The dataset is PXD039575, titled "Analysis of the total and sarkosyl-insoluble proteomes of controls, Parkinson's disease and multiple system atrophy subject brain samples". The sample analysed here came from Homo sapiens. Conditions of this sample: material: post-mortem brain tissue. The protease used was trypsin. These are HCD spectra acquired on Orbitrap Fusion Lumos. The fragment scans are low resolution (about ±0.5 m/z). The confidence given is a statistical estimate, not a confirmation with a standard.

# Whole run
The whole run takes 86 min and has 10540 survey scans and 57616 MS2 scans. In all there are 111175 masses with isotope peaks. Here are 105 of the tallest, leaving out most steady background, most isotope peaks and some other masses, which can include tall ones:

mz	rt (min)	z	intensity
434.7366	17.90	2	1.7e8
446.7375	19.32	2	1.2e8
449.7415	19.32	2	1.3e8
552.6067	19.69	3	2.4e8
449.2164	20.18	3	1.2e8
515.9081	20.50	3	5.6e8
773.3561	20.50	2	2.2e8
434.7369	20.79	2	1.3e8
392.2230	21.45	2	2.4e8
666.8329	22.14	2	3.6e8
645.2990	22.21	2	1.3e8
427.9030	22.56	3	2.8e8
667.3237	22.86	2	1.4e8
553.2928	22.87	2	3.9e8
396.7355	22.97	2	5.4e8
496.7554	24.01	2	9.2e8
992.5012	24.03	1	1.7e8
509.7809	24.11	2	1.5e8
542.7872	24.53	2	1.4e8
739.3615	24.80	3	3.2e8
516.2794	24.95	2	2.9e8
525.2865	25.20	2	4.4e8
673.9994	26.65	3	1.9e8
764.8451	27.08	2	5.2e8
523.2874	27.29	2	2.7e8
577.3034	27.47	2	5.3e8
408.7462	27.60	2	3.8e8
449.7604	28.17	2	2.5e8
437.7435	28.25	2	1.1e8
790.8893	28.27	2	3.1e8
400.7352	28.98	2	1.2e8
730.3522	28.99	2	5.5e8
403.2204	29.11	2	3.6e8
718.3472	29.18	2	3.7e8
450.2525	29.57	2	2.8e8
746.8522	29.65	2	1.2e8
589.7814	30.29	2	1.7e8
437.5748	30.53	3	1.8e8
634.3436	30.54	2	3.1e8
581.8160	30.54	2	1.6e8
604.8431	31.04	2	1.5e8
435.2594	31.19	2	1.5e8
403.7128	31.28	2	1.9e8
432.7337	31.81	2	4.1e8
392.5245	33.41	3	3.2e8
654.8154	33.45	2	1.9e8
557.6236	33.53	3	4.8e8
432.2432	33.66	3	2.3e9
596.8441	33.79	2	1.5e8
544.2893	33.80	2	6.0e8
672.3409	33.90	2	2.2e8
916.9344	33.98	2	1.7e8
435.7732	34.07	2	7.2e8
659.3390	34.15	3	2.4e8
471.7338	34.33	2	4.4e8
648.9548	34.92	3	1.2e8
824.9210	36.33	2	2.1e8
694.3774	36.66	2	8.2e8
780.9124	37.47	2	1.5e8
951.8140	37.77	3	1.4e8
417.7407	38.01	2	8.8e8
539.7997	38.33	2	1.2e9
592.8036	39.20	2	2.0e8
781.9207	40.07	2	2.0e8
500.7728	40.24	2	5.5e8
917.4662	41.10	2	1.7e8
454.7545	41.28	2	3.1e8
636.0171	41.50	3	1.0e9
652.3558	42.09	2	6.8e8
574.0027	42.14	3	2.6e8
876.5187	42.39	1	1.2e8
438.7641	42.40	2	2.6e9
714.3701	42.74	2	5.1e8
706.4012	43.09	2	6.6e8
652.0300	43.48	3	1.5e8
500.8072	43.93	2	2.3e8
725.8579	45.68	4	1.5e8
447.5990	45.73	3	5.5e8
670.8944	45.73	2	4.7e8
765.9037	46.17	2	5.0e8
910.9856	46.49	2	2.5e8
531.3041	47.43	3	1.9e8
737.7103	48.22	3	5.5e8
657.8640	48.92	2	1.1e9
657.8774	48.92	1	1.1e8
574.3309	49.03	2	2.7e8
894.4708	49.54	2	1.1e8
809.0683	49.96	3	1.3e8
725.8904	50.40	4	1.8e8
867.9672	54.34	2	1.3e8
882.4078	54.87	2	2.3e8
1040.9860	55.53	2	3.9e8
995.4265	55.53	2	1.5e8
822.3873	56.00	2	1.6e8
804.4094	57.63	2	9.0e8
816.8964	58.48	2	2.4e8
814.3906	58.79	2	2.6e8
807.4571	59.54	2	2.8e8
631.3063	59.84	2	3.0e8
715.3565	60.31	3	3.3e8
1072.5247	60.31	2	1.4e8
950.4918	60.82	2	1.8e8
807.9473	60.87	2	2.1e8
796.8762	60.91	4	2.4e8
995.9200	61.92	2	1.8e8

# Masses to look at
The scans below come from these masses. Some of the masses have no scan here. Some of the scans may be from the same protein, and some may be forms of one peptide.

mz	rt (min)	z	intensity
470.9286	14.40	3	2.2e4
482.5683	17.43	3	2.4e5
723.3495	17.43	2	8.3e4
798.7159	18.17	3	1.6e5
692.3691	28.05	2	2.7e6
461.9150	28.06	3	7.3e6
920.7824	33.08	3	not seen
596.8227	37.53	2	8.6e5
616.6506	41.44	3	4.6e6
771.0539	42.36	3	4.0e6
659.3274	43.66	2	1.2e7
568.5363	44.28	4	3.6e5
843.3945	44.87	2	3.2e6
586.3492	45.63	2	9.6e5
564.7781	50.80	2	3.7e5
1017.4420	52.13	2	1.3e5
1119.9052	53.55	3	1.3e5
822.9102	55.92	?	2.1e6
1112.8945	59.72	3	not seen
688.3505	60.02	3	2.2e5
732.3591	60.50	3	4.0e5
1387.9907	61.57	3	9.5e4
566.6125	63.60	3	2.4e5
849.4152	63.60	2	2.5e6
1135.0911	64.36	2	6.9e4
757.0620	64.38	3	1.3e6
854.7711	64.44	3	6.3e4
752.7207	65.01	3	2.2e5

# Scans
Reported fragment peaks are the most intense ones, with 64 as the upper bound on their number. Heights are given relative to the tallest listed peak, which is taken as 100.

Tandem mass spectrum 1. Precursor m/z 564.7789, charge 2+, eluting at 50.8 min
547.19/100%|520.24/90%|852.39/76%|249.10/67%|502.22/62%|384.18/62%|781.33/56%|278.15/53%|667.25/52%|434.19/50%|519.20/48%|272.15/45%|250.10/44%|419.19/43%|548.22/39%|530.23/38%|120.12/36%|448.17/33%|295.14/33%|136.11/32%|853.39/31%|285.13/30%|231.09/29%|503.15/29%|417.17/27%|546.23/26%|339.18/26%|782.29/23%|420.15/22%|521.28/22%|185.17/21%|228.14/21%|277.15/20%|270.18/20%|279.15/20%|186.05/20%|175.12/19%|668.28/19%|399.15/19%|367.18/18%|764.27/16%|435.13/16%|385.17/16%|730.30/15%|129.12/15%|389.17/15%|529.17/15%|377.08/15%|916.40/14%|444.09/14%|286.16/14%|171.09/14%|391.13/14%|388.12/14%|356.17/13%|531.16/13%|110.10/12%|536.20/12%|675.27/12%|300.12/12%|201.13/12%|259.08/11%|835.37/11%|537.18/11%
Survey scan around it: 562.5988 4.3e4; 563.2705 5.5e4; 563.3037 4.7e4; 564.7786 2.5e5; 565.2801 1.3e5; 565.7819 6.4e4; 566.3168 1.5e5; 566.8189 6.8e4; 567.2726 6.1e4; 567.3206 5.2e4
Sequences that fit: {"EFANFTFPR": "99%"}
Explained peaks: 120.12 = Imm-F; 175.12 = y(1); 249.10 = a(2); 259.08 = b(2)-18; 272.15 = y(2); 277.15 = b(2); 391.13 = y(6)^2+; 419.19 = y(3); 444.09 = b(4)-18; 520.24 = y(4); 521.28 = y(4) iso1; 667.25 = y(5); 668.28 = y(5) iso1; 781.33 = y(6); 782.29 = y(6) iso1; 835.37 = y(7)-17; 852.39 = y(7); 853.39 = y(7) iso1

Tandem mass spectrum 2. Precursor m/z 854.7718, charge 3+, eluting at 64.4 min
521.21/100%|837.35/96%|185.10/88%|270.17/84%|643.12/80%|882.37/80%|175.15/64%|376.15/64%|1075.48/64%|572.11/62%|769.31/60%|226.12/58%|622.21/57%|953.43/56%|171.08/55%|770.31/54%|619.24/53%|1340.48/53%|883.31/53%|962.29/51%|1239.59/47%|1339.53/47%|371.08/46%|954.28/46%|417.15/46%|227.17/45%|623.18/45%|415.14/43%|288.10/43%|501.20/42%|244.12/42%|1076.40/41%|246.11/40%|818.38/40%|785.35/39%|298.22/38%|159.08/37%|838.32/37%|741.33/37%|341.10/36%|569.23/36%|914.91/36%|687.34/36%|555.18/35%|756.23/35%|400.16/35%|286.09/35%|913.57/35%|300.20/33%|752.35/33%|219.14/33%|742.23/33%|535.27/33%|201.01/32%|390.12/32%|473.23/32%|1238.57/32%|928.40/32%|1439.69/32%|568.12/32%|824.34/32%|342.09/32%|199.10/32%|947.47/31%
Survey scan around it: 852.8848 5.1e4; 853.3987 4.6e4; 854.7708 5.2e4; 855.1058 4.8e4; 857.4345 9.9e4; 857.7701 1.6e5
Sequences that fit: {"ALLTWTLNPQIDNEALFSC[Carbamidomethyl]EVK": "90%"}
Explained peaks: 159.08 = Imm-W; 185.10 = b(2); 246.11 = y(2); 270.17 = a(3); 298.22 = b(3); 535.27 = y(4); 622.21 = y(5); 741.33 = b(13)^2+; 769.31 = y(6); 882.37 = y(7); 883.31 = y(7) iso1; 913.57 = b(8); 953.43 = y(8)

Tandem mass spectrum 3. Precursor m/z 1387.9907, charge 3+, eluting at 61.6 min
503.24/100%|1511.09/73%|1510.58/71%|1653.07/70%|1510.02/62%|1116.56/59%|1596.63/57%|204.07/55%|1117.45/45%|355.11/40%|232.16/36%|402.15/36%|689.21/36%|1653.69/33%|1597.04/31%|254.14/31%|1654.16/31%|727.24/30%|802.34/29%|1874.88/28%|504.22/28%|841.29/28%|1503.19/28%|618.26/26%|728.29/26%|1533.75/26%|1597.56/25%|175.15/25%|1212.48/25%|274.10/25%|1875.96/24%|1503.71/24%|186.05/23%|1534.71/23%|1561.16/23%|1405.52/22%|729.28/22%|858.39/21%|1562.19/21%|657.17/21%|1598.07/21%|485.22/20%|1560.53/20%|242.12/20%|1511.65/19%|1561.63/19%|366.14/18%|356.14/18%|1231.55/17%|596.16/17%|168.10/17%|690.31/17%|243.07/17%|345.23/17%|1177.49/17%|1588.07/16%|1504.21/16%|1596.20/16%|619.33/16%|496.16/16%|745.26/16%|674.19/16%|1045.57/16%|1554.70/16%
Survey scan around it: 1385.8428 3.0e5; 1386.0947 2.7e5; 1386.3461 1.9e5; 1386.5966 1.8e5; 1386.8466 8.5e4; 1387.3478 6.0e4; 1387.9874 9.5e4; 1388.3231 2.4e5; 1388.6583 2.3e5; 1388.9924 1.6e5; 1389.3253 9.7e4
Sequences that fit: {"AC[Carbamidomethyl]LQNSAIIATPEQLQAAYEDGFHQC[Propionamide]DAGWLADQTVR": "75%", "none of these": "25%"}
Explained peaks: 175.15 = y(1); 204.07 = a(2); 232.16 = b(2); 274.10 = y(2); 345.23 = b(3) or y(6)^2+; 402.15 = y(7)^2+; 485.22 = y(4)-18; 503.24 = y(4); 504.22 = y(4) iso1; 618.26 = y(5); 657.17 = b(6)-17; 674.19 = b(6); 689.21 = y(6); 690.31 = y(6) iso1; 727.24 = b(7)-18; 745.26 = b(7); 802.34 = y(7); 841.29 = b(8)-17; 858.39 = b(8); 1045.57 = y(9); 1116.56 = y(10); 1117.45 = y(10) iso1; 1177.49 = y(20)^2+; 1212.48 = y(21)^2+; 1231.55 = y(11); 1405.52 = y(12); 1510.58 = y(26)^2+; 1533.75 = y(13); 1534.71 = y(13) iso1; 1561.16 = y(27)^2+; 1596.63 = y(28)^2+; 1653.07 = y(29)^2+; 1653.69 = y(14)-17; 1874.88 = y(16); 1875.96 = y(16) iso1

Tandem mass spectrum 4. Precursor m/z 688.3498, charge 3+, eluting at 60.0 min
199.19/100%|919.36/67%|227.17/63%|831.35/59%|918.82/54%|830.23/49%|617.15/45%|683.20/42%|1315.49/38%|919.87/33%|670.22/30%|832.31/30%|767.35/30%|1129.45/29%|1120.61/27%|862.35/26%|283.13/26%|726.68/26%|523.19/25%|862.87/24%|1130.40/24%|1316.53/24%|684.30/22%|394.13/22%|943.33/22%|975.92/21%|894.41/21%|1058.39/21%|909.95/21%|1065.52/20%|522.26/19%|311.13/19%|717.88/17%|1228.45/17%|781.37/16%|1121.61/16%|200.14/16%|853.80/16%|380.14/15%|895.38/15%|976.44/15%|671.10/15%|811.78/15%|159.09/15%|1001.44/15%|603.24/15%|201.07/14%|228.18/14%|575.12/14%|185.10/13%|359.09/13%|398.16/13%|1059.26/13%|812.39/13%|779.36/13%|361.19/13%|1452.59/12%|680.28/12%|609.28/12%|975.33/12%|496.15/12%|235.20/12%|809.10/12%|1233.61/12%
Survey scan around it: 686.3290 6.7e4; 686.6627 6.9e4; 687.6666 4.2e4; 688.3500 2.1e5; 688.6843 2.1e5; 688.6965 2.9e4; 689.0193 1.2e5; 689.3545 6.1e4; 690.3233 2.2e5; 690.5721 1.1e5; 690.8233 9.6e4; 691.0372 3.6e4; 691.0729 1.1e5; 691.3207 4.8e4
Sequences that fit: {"LLLTGLHSVADIFC[Carbamidomethyl]ESC[Carbamidomethyl]K": "99%"}
Explained peaks: 199.19 = a(2); 227.17 = b(2); 394.13 = y(3); 523.19 = y(4); 617.15 = b(12)^2+; 683.20 = y(5); 684.30 = y(5) iso1; 717.88 = y(12)-18^2+; 726.68 = y(12)^2+; 811.78 = y(14)^2+; 830.23 = y(6); 862.35 = y(15)^2+; 909.95 = y(16)-18^2+; 919.36 = y(16)^2+; 943.33 = y(7); 975.92 = y(17)^2+; 1058.39 = y(8); 1059.26 = y(8) iso1; 1120.61 = b(11); 1121.61 = b(11) iso1; 1129.45 = y(9); 1130.40 = y(9) iso1; 1228.45 = y(10); 1233.61 = b(12); 1315.49 = y(11); 1316.53 = y(11) iso1; 1452.59 = y(12)

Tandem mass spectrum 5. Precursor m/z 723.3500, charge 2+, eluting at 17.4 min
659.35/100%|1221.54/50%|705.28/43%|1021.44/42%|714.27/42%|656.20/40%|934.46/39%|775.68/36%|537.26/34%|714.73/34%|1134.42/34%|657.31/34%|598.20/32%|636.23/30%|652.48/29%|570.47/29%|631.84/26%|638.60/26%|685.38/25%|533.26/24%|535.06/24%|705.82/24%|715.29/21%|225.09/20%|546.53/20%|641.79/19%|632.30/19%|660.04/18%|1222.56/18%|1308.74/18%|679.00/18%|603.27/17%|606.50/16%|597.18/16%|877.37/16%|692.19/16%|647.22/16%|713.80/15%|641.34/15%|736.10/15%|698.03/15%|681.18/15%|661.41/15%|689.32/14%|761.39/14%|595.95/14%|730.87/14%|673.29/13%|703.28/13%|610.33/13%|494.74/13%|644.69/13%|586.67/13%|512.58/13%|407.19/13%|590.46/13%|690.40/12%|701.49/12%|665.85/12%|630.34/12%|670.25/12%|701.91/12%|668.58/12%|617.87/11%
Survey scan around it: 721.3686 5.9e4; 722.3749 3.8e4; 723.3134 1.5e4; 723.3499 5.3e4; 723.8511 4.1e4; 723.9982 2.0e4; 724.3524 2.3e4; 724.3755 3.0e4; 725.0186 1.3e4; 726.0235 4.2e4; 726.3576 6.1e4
Sequences that fit: {"HSSLSGPQDAGHPR": "99%"}
Explained peaks: 225.09 = b(2); 407.19 = b(4)-18; 537.26 = y(5); 636.23 = b(13)^2+; 714.27 = parent-18^2+; 877.37 = y(8); 934.46 = y(9); 1021.44 = y(10); 1134.42 = y(11); 1221.54 = y(12); 1222.56 = y(12) iso1; 1308.74 = y(13)

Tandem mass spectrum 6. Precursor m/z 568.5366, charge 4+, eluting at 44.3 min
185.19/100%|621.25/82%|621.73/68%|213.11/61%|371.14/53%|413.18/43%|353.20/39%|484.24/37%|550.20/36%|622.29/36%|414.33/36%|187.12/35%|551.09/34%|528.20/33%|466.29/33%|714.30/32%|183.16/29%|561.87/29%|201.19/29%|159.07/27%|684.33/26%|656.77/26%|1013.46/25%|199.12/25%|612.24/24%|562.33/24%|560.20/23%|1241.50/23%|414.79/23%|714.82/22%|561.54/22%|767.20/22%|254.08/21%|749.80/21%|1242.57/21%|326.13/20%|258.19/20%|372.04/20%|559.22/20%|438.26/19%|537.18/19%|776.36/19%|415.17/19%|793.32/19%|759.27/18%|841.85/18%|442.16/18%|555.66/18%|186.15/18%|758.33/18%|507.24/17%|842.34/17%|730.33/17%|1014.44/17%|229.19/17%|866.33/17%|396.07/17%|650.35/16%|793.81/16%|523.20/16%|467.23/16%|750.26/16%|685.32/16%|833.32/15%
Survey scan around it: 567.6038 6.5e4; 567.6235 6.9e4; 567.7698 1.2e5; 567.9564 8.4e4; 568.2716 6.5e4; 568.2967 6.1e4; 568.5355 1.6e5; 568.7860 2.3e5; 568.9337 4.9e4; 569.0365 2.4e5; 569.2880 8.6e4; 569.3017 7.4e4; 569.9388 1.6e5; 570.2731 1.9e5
Sequences that fit: unidentified

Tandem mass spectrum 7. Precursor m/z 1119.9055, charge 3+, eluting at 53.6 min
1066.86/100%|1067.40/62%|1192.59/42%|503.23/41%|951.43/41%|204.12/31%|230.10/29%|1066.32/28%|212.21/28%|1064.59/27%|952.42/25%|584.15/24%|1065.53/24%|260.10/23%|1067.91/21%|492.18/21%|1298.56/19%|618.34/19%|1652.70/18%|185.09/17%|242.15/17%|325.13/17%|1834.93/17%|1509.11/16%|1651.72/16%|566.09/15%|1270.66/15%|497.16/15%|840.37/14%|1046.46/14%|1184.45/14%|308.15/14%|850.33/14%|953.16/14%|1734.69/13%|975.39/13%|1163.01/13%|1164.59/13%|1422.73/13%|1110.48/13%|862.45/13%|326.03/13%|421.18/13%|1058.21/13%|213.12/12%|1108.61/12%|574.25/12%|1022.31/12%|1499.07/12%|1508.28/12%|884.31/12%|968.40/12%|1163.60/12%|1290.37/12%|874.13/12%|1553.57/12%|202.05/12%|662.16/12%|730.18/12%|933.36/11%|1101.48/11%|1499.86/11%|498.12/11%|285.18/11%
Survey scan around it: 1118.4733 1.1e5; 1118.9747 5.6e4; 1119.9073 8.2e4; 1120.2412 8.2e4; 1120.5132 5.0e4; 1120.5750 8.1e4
Sequences that fit: {"QTIGNSC[Carbamidomethyl]GTIGLIHAVANNQDKLGFEDGSVLK isolated at M+1": "30%", "QTIGNSC[Carbamidomethyl]GTIGLIHAVAN[Deamidated]NQDKLGFEDGSVLK": "20%", "QTIGNSC[Carbamidomethyl]GTIGLIHAVANN[Deamidated]QDKLGFEDGSVLK": "20%", "QTIGNSC[Carbamidomethyl]GTIGLIHAVANNQ[Deamidated]DKLGFEDGSVLK": "10%", "none of these": "20%"}
Explained peaks for the leading candidate: 202.05 = a(2); 230.10 = b(2); 242.15 = y(2)-18; 260.10 = y(2); 325.13 = b(3)-18; 497.16 = b(5)-17; 503.23 = y(5); 584.15 = b(6)-17; 618.34 = y(6); 933.36 = y(9)-18; 951.43 = y(9); 952.42 = y(9) iso1; 953.16 = y(18)^2+; 1046.46 = y(10)-18; 1064.59 = y(10); 1163.01 = y(22)^2+; 1184.45 = b(12)-18; 1192.59 = y(11); 1270.66 = y(24)^2+; 1298.56 = b(13)-17 or y(25)^2+; 1734.69 = y(16)

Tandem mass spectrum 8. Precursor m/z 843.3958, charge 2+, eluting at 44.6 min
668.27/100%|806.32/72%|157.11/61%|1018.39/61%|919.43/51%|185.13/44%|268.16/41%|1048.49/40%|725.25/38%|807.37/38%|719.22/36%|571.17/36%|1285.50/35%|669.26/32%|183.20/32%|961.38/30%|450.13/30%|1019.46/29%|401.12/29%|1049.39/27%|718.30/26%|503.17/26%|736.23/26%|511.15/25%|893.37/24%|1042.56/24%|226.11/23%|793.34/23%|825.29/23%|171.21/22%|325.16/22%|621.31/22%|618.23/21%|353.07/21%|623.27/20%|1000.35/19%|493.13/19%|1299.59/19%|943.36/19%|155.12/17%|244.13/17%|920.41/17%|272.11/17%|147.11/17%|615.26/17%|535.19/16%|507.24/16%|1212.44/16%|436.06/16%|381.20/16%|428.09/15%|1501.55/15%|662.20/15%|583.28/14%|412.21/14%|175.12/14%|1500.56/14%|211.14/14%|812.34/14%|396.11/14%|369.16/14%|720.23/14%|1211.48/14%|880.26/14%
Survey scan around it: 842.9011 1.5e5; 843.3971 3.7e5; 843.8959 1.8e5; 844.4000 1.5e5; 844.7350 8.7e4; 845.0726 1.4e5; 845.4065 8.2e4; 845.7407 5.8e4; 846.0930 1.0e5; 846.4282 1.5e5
Sequences that fit: {"ALSDSYELSTDLQDK isolated at M+1": "50%", "none of these": "50%"}
Explained peaks: 147.11 = y(1); 157.11 = a(2); 185.13 = b(2); 244.13 = a(3) or y(2)-18; 272.11 = b(3); 369.16 = b(4)-18; 503.17 = y(4); 618.23 = y(5); 719.22 = y(6); 720.23 = y(6) iso1; 806.32 = y(7); 807.37 = y(7) iso1; 919.43 = y(8); 920.41 = y(8) iso1; 1048.49 = y(9); 1211.48 = y(10); 1500.56 = y(13); 1501.55 = y(13) iso1

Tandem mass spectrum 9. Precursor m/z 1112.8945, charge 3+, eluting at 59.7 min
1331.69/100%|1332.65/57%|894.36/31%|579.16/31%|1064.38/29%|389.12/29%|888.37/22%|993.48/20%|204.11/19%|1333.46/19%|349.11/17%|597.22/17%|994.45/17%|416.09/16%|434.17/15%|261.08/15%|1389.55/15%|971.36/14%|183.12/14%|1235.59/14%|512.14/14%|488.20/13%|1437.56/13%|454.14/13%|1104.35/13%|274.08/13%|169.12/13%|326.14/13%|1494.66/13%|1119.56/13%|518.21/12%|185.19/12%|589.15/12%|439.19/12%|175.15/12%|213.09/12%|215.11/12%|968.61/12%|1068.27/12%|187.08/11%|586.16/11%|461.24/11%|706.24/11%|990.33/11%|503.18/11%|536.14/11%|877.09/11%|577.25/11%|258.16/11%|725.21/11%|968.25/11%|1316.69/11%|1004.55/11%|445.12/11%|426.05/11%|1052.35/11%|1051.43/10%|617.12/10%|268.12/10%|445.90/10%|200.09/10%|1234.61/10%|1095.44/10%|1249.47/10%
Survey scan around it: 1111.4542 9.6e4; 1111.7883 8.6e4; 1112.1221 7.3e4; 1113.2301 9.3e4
Sequences that fit: {"LEDKVSGELFAQAPVEQYPGIAVETVTDSSR isolated at M+1": "70%", "LEDKVSGELFAQ[Deamidated]APVEQYPGIAVETVTDSSR": "10%", "none of these": "20%"}
Explained peaks for the leading candidate: 175.15 = y(1); 215.11 = a(2); 349.11 = y(3); 894.36 = y(8); 971.36 = b(9); 993.48 = y(9); 1051.43 = b(19)^2+; 1064.38 = y(10); 1234.61 = y(12); 1331.69 = y(13); 1494.66 = y(14)

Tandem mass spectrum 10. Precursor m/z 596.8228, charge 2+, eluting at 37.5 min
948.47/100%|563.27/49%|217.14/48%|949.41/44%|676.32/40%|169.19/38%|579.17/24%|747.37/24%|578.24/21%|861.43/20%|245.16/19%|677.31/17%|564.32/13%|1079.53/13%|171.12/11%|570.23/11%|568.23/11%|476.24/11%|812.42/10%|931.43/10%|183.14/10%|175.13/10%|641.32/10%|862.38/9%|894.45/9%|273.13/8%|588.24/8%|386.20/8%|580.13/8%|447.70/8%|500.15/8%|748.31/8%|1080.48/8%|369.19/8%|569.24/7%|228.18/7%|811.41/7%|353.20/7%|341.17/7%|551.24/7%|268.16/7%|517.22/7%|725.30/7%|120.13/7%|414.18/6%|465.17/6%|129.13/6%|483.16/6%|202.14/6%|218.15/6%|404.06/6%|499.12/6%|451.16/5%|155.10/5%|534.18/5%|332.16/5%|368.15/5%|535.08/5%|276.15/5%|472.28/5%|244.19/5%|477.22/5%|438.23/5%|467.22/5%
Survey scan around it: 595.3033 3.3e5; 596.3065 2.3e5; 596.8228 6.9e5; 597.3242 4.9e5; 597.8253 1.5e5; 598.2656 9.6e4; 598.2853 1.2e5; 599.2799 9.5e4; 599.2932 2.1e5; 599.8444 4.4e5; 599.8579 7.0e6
Sequences that fit: {"LMSNALSTVTR": "99%"}
Explained peaks: 175.13 = y(1); 217.14 = a(2); 245.16 = b(2); 273.13 = y(5)-18^2+; 276.15 = y(2); 332.16 = b(3); 476.24 = y(4); 499.12 = b(5)-18; 500.15 = b(5)-17; 517.22 = b(5); 563.27 = y(5); 564.32 = y(5) iso1; 676.32 = y(6); 677.31 = y(6) iso1; 747.37 = y(7); 748.31 = y(7) iso1; 861.43 = y(8); 862.38 = y(8) iso1; 931.43 = y(9)-17; 948.47 = y(9); 949.41 = y(9) iso1; 1079.53 = y(10); 1080.48 = y(10) iso1

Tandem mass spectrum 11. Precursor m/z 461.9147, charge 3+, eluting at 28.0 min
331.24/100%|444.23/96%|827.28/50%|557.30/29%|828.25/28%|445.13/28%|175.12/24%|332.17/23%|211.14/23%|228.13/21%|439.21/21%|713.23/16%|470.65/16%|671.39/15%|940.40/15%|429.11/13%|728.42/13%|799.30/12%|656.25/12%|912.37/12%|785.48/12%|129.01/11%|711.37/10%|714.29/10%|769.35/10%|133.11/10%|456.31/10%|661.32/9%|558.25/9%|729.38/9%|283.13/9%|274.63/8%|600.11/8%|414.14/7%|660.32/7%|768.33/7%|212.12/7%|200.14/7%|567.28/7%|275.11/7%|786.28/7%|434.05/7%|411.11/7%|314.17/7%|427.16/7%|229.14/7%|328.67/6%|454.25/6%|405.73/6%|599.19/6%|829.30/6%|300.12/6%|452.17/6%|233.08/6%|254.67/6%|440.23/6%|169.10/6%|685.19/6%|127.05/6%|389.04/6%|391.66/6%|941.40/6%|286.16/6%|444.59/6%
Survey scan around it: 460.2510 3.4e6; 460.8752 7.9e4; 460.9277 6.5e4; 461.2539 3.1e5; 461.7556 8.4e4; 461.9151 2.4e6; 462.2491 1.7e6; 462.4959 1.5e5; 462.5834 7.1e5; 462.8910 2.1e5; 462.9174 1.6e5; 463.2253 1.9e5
Sequences that fit: {"ARPNC[Carbamidomethyl]GGNLLGVR": "99%"}
Explained peaks: 175.12 = y(1); 200.14 = a(2); 211.14 = b(2)-17 or b(4)-18^2+; 228.13 = b(2); 300.12 = b(5)^2+; 314.17 = y(3)-17; 328.67 = b(6)^2+; 331.24 = y(3); 414.14 = b(8)^2+; 439.21 = b(4); 440.23 = b(4) iso1; 444.23 = y(4); 470.65 = b(9)^2+; 557.30 = y(5); 558.25 = y(5) iso1; 599.19 = b(5); 656.25 = b(6); 671.39 = y(6); 711.37 = y(7)-17; 713.23 = b(7); 728.42 = y(7); 785.48 = y(8); 786.28 = y(8) iso1; 827.28 = b(8); 828.25 = b(8) iso1; 940.40 = b(9); 941.40 = b(9) iso1

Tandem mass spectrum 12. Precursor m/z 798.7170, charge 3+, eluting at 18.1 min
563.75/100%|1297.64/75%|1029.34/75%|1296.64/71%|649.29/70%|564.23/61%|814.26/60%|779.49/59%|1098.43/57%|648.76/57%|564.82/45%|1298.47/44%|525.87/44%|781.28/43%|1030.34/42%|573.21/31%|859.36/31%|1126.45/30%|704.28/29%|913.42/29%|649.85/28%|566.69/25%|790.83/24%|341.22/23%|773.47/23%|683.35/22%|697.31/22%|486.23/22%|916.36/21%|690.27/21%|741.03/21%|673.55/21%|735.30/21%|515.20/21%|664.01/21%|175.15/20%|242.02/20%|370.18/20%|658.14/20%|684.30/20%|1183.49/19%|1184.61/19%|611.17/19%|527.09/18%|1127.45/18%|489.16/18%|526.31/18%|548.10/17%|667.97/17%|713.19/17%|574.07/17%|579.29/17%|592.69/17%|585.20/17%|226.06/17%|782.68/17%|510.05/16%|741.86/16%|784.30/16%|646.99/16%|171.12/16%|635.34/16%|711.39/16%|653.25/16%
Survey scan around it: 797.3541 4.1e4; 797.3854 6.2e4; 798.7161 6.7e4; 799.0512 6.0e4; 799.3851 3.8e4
Sequences that fit: {"NGGGGGGGGSGLHC[Carbamidomethyl]AGNGGGGGGGPRVVR isolated at M+2": "40%", "AGLQRGQQMDPDRAFIC[Carbamidomethyl]GESR isolated at M+2": "15%", "N[Deamidated]GGGGGGGGSGLHC[Carbamidomethyl]AGNGGGGGGGPRVVR isolated at M+1": "5%", "none of these": "40%"}
Explained peaks for the leading candidate: 175.15 = y(1); 486.23 = a(8); 579.29 = y(19)^3+; 658.14 = b(10); 683.35 = y(6); 697.31 = b(11)-18 or y(25)-18^3+; 713.19 = b(18)^2+; 779.49 = y(8)-18; 782.68 = y(17)^2+

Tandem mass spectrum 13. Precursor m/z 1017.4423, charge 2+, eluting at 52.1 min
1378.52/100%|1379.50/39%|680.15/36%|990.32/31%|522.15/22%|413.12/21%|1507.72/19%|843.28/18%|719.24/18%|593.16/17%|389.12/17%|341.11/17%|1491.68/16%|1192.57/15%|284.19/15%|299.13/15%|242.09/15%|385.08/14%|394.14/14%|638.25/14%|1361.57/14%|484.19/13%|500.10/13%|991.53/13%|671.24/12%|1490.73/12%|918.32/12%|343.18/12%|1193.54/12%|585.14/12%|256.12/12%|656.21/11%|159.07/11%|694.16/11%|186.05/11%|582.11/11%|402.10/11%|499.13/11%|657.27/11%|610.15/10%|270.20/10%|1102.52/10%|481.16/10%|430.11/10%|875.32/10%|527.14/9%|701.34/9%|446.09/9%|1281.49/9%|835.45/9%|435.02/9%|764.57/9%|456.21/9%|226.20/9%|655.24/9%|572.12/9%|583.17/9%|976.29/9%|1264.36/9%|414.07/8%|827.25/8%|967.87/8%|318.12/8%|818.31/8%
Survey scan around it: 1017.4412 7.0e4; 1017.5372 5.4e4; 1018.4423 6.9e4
Sequences that fit: {"ADGPWEPYQFYSASC[Carbamidomethyl]QK": "99%"}
Explained peaks: 341.11 = b(4); 435.02 = y(3); 499.13 = a(5); 522.15 = y(4); 527.14 = b(5); 593.16 = y(5); 638.25 = b(6)-18; 656.21 = b(6); 680.15 = y(6); 843.28 = y(7); 990.32 = y(8); 1281.49 = y(10); 1378.52 = y(11); 1379.50 = y(11) iso1; 1507.72 = y(12)

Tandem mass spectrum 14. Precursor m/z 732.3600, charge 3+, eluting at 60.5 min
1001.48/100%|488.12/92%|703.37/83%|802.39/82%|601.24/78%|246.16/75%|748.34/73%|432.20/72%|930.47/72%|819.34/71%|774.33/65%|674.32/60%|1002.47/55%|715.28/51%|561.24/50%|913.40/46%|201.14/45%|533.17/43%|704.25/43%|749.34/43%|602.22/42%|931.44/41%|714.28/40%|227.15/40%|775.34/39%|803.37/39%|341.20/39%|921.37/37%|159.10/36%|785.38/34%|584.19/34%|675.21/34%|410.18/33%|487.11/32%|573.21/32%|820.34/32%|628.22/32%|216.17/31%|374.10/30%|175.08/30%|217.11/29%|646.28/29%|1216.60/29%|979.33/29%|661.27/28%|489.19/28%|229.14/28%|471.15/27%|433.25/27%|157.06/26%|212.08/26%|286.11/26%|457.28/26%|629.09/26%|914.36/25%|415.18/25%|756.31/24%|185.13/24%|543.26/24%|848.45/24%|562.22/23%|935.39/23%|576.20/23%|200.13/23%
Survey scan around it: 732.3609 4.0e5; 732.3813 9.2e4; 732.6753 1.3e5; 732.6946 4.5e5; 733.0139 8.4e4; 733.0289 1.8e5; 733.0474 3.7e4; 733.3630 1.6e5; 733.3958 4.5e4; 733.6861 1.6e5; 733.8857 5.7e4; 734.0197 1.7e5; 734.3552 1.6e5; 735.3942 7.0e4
Sequences that fit: {"NPEFIFAC[Carbamidomethyl]SQAQQLEWVK": "99%"}
Explained peaks: 159.10 = Imm-W; 212.08 = b(2); 229.14 = y(2)-17; 246.16 = y(2); 341.20 = b(3); 415.18 = y(3)-17; 432.20 = y(3); 433.25 = y(3) iso1; 471.15 = b(4)-17; 488.12 = b(4); 489.19 = b(4) iso1; 543.26 = y(4)-18; 561.24 = y(4); 562.22 = y(4) iso1; 601.24 = b(5); 674.32 = y(5); 675.21 = y(5) iso1; 748.34 = b(6); 749.34 = b(6) iso1; 802.39 = y(6); 803.37 = y(6) iso1; 819.34 = b(7); 820.34 = b(7) iso1; 930.47 = y(7); 931.44 = y(7) iso1; 979.33 = b(8); 1001.48 = y(8); 1002.47 = y(8) iso1; 1216.60 = y(10)

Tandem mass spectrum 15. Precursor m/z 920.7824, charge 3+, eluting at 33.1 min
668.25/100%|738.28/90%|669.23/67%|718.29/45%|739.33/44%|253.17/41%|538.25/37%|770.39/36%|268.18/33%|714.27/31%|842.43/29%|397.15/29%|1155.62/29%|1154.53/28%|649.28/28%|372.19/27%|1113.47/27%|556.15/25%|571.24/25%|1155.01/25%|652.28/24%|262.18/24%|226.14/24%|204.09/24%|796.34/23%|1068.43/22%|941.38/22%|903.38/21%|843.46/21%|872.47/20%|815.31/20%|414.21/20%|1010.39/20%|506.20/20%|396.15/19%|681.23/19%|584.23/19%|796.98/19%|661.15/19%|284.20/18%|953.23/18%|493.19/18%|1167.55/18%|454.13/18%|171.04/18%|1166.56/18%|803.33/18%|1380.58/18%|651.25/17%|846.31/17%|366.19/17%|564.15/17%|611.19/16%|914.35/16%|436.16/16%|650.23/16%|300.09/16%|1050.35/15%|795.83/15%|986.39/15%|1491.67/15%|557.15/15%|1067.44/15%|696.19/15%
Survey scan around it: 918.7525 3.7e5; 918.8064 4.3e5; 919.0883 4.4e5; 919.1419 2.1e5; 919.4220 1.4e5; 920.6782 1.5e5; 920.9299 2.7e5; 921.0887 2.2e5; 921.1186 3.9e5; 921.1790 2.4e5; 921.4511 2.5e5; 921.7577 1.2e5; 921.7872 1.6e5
Sequences that fit: {"AHELGGFTYETQASLSGPYLTSVM[Oxidation]GK": "55%", "none of these": "45%"}
Explained peaks: 204.09 = y(2); 668.25 = b(12)^2+; 714.27 = y(14)^2+; 738.28 = b(14)-18^2+ or b(14)-17^2+; 803.33 = b(15)^2+; 914.35 = y(8); 1068.43 = y(10); 1155.62 = y(11) or y(22)^2+

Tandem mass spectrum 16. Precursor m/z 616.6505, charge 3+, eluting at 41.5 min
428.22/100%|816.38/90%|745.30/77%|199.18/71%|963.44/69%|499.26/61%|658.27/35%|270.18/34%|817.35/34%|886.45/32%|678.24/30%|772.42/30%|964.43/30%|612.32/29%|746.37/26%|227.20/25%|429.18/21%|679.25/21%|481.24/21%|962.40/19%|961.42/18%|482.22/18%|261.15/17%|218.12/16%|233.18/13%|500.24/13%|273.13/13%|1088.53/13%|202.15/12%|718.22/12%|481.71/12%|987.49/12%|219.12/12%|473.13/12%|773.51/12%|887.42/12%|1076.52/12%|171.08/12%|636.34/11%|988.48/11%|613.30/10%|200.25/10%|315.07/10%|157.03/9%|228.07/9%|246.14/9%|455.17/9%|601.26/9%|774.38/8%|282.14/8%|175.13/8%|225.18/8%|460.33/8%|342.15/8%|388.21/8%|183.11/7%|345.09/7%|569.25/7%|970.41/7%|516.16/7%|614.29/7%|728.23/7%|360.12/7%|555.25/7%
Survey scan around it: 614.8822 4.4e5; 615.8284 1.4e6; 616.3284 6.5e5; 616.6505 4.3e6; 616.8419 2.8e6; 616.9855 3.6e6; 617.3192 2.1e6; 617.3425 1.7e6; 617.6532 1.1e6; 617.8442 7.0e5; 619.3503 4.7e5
Sequences that fit: {"IISNASC[Propionamide]TTNC[Carbamidomethyl]LAPLAK": "70%", "none of these": "30%"}
Explained peaks: 199.18 = a(2); 218.12 = y(2); 227.20 = b(2); 428.22 = y(4) or b(4); 481.24 = b(5)-18 or y(5)-18; 481.71 = b(9)^2+; 499.26 = y(5) or b(5); 569.25 = b(6)-17; 612.32 = y(6); 613.30 = y(6) iso1; 772.42 = y(7); 773.51 = y(7) iso1; 816.38 = b(15)^2+; 886.45 = y(8); 887.42 = y(8) iso1; 962.40 = b(9); 970.41 = y(9)-17; 987.49 = y(9); 1076.52 = b(10); 1088.53 = y(10)

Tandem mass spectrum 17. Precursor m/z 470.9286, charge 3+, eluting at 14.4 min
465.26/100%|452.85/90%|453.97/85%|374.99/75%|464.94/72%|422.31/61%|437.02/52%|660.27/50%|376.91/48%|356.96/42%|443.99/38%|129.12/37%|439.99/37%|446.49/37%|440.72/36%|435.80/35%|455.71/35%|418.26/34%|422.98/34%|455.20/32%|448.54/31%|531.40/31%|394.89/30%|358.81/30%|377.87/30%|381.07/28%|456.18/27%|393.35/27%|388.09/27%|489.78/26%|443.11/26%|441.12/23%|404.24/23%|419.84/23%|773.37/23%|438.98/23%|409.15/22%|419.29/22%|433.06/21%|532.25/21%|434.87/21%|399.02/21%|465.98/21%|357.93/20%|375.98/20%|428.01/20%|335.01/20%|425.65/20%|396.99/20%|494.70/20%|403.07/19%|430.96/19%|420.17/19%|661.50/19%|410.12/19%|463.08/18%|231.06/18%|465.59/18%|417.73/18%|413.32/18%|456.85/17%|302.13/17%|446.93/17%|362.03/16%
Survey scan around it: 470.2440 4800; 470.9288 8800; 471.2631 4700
Sequences that fit: no peptide assigned

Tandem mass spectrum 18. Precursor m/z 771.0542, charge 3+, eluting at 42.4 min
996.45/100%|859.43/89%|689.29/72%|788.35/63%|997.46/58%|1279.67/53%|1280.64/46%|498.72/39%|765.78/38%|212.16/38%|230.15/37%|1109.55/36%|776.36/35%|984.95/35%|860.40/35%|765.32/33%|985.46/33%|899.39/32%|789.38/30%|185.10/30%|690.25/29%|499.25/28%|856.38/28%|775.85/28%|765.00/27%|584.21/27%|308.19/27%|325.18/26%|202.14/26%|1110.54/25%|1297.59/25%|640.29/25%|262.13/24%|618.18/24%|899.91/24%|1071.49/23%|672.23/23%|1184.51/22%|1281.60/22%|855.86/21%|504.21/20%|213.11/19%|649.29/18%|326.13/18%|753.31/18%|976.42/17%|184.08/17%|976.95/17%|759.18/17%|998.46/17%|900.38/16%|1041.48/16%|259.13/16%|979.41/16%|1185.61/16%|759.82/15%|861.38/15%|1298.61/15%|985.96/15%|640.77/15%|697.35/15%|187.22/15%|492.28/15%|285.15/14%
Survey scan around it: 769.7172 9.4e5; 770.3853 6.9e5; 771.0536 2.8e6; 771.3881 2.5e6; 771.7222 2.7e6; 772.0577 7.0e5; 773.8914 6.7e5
Sequences that fit: {"QTIGNSC[Carbamidomethyl]GTIGLIHAVANNQDK": "99%"}
Explained peaks: 202.14 = a(2); 230.15 = b(2); 262.13 = y(2); 325.18 = b(3)-18; 498.72 = y(14)^3+ or y(9)^2+; 504.21 = y(4); 584.21 = b(6)-17; 618.18 = y(5); 640.29 = y(12)^2+; 649.29 = b(13)-18^2+; 672.23 = y(6)-17; 689.29 = y(6); 690.25 = y(6) iso1; 697.35 = y(13)^2+; 765.32 = parent-18^3+; 776.36 = y(15)^2+; 788.35 = y(7); 789.38 = y(7) iso1; 856.38 = y(16)^2+; 859.43 = y(8); 860.40 = y(8) iso1; 899.39 = y(17)^2+; 979.41 = y(9)-17; 984.95 = y(19)^2+; 996.45 = y(9); 997.46 = y(9) iso1; 1041.48 = y(20)^2+; 1071.49 = b(11)-18; 1109.55 = y(10); 1110.54 = y(10) iso1; 1184.51 = b(12)-18; 1185.61 = b(12)-18 iso1; 1279.67 = y(12); 1280.64 = y(12) iso1; 1297.59 = b(13)-18; 1298.61 = b(13)-18 iso1

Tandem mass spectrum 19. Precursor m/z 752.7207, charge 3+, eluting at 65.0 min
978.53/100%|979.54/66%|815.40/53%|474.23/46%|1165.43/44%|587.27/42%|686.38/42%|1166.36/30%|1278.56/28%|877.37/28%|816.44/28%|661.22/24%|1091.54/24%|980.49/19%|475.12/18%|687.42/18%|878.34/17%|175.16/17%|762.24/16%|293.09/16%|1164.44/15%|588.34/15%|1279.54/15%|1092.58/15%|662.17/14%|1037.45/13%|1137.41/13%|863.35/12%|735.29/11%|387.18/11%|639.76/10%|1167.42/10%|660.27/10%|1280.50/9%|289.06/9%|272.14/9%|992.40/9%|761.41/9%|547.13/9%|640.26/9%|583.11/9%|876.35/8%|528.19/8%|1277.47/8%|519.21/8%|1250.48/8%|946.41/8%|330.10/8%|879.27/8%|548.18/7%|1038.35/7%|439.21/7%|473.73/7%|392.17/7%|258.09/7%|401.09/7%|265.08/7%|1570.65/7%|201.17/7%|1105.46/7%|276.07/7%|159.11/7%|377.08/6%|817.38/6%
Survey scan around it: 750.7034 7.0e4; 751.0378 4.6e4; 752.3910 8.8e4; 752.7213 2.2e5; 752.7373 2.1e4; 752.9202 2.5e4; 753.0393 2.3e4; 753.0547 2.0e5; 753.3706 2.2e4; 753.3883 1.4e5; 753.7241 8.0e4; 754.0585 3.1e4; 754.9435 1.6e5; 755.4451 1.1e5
Sequences that fit: {"DRFQ[Deamidated]LTDC[Carbamidomethyl]QIYEVLSVIR": "95%"}
Explained peaks: 175.16 = y(1); 272.14 = b(2); 387.18 = y(3); 401.09 = b(3)-18; 439.21 = b(7)^2+; 474.23 = y(4); 475.12 = y(4) iso1; 519.21 = b(8)^2+; 548.18 = b(4); 583.11 = b(9)^2+; 587.27 = y(5); 588.34 = y(5) iso1; 639.76 = b(10)^2+; 661.22 = b(5); 686.38 = y(6); 687.42 = y(6) iso1; 762.24 = b(6); 815.40 = y(7); 816.44 = y(7) iso1; 877.37 = b(7); 878.34 = b(7) iso1; 978.53 = y(8); 979.54 = y(8) iso1; 1037.45 = b(8); 1038.35 = b(8) iso1; 1091.54 = y(9); 1092.58 = y(9) iso1; 1165.43 = b(9); 1166.36 = b(9) iso1; 1250.48 = a(10); 1278.56 = b(10); 1279.54 = b(10) iso1; 1570.65 = b(12)

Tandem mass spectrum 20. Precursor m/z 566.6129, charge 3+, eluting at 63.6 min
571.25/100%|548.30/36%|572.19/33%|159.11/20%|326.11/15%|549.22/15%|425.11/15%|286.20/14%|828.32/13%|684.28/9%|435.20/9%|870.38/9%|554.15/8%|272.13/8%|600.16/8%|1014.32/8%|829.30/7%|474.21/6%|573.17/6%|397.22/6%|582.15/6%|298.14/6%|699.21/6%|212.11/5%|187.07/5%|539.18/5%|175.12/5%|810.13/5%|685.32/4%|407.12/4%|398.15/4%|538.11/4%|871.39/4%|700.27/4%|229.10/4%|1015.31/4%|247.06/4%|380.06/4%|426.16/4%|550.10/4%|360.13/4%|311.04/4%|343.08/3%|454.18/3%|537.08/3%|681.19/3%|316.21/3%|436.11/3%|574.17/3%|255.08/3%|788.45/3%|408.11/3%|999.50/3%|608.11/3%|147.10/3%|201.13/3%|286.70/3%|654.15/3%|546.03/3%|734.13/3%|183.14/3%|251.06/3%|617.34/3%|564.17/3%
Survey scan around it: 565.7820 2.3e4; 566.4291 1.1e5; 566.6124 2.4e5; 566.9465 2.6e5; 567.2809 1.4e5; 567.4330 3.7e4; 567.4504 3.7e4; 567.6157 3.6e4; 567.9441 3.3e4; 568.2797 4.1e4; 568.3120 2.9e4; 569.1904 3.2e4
Sequences that fit: {"NSSYFVEWIPNNVK isolated at M+1": "90%", "KWSNSQPADLAHMGR": "5%"}
More than one peptide fits the precursor and some of the fragments.
Explained peaks for the leading candidate: 147.10 = y(1); 159.11 = Imm-W; 286.20 = y(5)^2+; 360.13 = y(3); 474.21 = y(4); 571.25 = y(5); 572.19 = y(5) iso1; 582.15 = b(5)-17; 681.19 = b(6)-17; 684.28 = y(6); 685.32 = y(6) iso1; 870.38 = y(7); 871.39 = y(7) iso1; 999.50 = y(8)

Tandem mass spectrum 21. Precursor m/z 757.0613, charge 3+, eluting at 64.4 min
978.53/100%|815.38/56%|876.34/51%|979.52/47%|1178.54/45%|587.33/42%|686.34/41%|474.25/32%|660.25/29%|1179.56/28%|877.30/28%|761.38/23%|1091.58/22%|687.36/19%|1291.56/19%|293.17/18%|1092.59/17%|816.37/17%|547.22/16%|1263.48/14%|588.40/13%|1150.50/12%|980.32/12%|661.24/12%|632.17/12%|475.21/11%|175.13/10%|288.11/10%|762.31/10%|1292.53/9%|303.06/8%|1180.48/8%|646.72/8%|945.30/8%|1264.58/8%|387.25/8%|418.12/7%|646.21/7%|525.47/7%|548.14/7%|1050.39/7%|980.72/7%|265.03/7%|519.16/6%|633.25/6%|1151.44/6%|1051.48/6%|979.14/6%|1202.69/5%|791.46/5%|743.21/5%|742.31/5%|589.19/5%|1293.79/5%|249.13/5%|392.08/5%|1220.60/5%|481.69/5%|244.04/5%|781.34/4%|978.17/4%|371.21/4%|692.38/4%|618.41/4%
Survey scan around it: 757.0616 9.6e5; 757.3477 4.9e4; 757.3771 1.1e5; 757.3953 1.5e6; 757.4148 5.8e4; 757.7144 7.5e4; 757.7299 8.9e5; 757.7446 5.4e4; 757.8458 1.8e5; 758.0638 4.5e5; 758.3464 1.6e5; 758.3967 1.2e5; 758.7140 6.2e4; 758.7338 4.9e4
Relative to scan 19, this peptide measures about 13.02 Da heavier. Shared peaks include scan 19's y(1), y(3), y(4), y(5), y(6), y(7), y(8) and y(9). Shifted by that mass, divided by the ion's charge: scan 19's b(8) to 1050.39, b(9) to 1178.54, b(10) to 1291.56, b(10)^2+ to 646.72.
Sequences that fit: {"DRFQLTDC[Propionamide]QIYEVLSVIR": "90%"}
Explained peaks: 175.13 = y(1); 244.04 = a(2); 288.11 = y(2); 387.25 = y(3); 474.25 = y(4); 475.21 = y(4) iso1; 547.22 = b(4); 548.14 = b(4) iso1; 587.33 = y(5); 588.40 = y(5) iso1; 646.72 = b(10)^2+; 660.25 = b(5); 661.24 = b(5) iso1; 686.34 = y(6); 687.36 = y(6) iso1; 761.38 = b(6); 762.31 = b(6) iso1; 815.38 = y(7); 816.37 = y(7) iso1; 876.34 = b(7); 877.30 = b(7) iso1; 978.53 = y(8); 1050.39 = b(8); 1051.48 = b(8) iso1; 1091.58 = y(9); 1092.59 = y(9) iso1; 1150.50 = a(9); 1178.54 = b(9); 1179.56 = b(9) iso1; 1202.69 = y(10)-17; 1291.56 = b(10); 1292.53 = b(10) iso1

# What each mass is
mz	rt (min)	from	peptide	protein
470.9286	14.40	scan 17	unlabelled	-
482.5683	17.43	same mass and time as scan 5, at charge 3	HSSLSGPQDAGHPR	LAMC3
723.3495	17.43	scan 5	HSSLSGPQDAGHPR	LAMC3
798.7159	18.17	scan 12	NGGGGGGGGSGLHC[Carbamidomethyl]AGNGGGGGGGPRVVR isolated at M+2 (only a guess)	SNX27, if the peptide is right
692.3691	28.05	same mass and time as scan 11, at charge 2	ARPNC[Carbamidomethyl]GGNLLGVR	ACAN
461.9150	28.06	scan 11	ARPNC[Carbamidomethyl]GGNLLGVR	ACAN
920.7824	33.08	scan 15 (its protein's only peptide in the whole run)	AHELGGFTYETQASLSGPYLTSVM[Oxidation]GK (uncertain)	TCN2, if the peptide is right (rests on one peptide)
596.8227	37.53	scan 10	LMSNALSTVTR	MTCH1
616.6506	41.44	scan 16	IISNASC[Propionamide]TTNC[Carbamidomethyl]LAPLAK (uncertain)	GAPDH, if the peptide is right
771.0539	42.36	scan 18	QTIGNSC[Carbamidomethyl]GTIGLIHAVANNQDK	UCHL1
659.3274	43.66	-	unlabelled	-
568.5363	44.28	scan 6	unlabelled	-
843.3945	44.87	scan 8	ALSDSYELSTDLQDK isolated at M+1 (only a guess)	IQSEC2, if the peptide is right
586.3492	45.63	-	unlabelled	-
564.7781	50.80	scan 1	EFANFTFPR	SNX27
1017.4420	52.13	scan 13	ADGPWEPYQFYSASC[Carbamidomethyl]QK	LAMC3
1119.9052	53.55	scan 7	QTIGNSC[Carbamidomethyl]GTIGLIHAVANNQDKLGFEDGSVLK isolated at M+1 (modification uncertain)	UCHL1
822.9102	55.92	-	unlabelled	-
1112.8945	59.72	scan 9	LEDKVSGELFAQAPVEQYPGIAVETVTDSSR isolated at M+1 (uncertain)	NECAP1, if the peptide is right
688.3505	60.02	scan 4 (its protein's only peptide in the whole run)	LLLTGLHSVADIFC[Carbamidomethyl]ESC[Carbamidomethyl]K	YPEL4 (rests on one peptide)
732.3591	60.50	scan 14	NPEFIFAC[Carbamidomethyl]SQAQQLEWVK	MAN2C1
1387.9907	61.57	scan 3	AC[Carbamidomethyl]LQNSAIIATPEQLQAAYEDGFHQC[Propionamide]DAGWLADQTVR (uncertain)	ACAN, if the peptide is right
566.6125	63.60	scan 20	NSSYFVEWIPNNVK isolated at M+1	TUBB2A (or a close relative)
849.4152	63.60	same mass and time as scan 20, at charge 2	NSSYFVEWIPNNVK isolated at M+1	TUBB2A (or a close relative)
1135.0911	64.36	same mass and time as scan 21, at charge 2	DRFQLTDC[Propionamide]QIYEVLSVIR	DPYSL2
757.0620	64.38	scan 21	DRFQLTDC[Propionamide]QIYEVLSVIR	DPYSL2
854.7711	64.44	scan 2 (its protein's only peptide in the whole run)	ALLTWTLNPQIDNEALFSC[Carbamidomethyl]EVK	IGSF21 (rests on one peptide)
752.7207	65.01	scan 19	DRFQ[Deamidated]LTDC[Carbamidomethyl]QIYEVLSVIR	DPYSL2

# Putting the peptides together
- Scans 5 and 13: 2 peptides of Laminin subunit gamma-3 (LAMC3, Q9Y6N6). These scans cover residues 153-169 and 588-601 of its 1575 residues.
- Scans 7 and 18: 2 peptides of Ubiquitin carboxyl-terminal hydrolase isozyme L1 (UCHL1, P09936). These scans cover residues 84-115 of its 223 residues.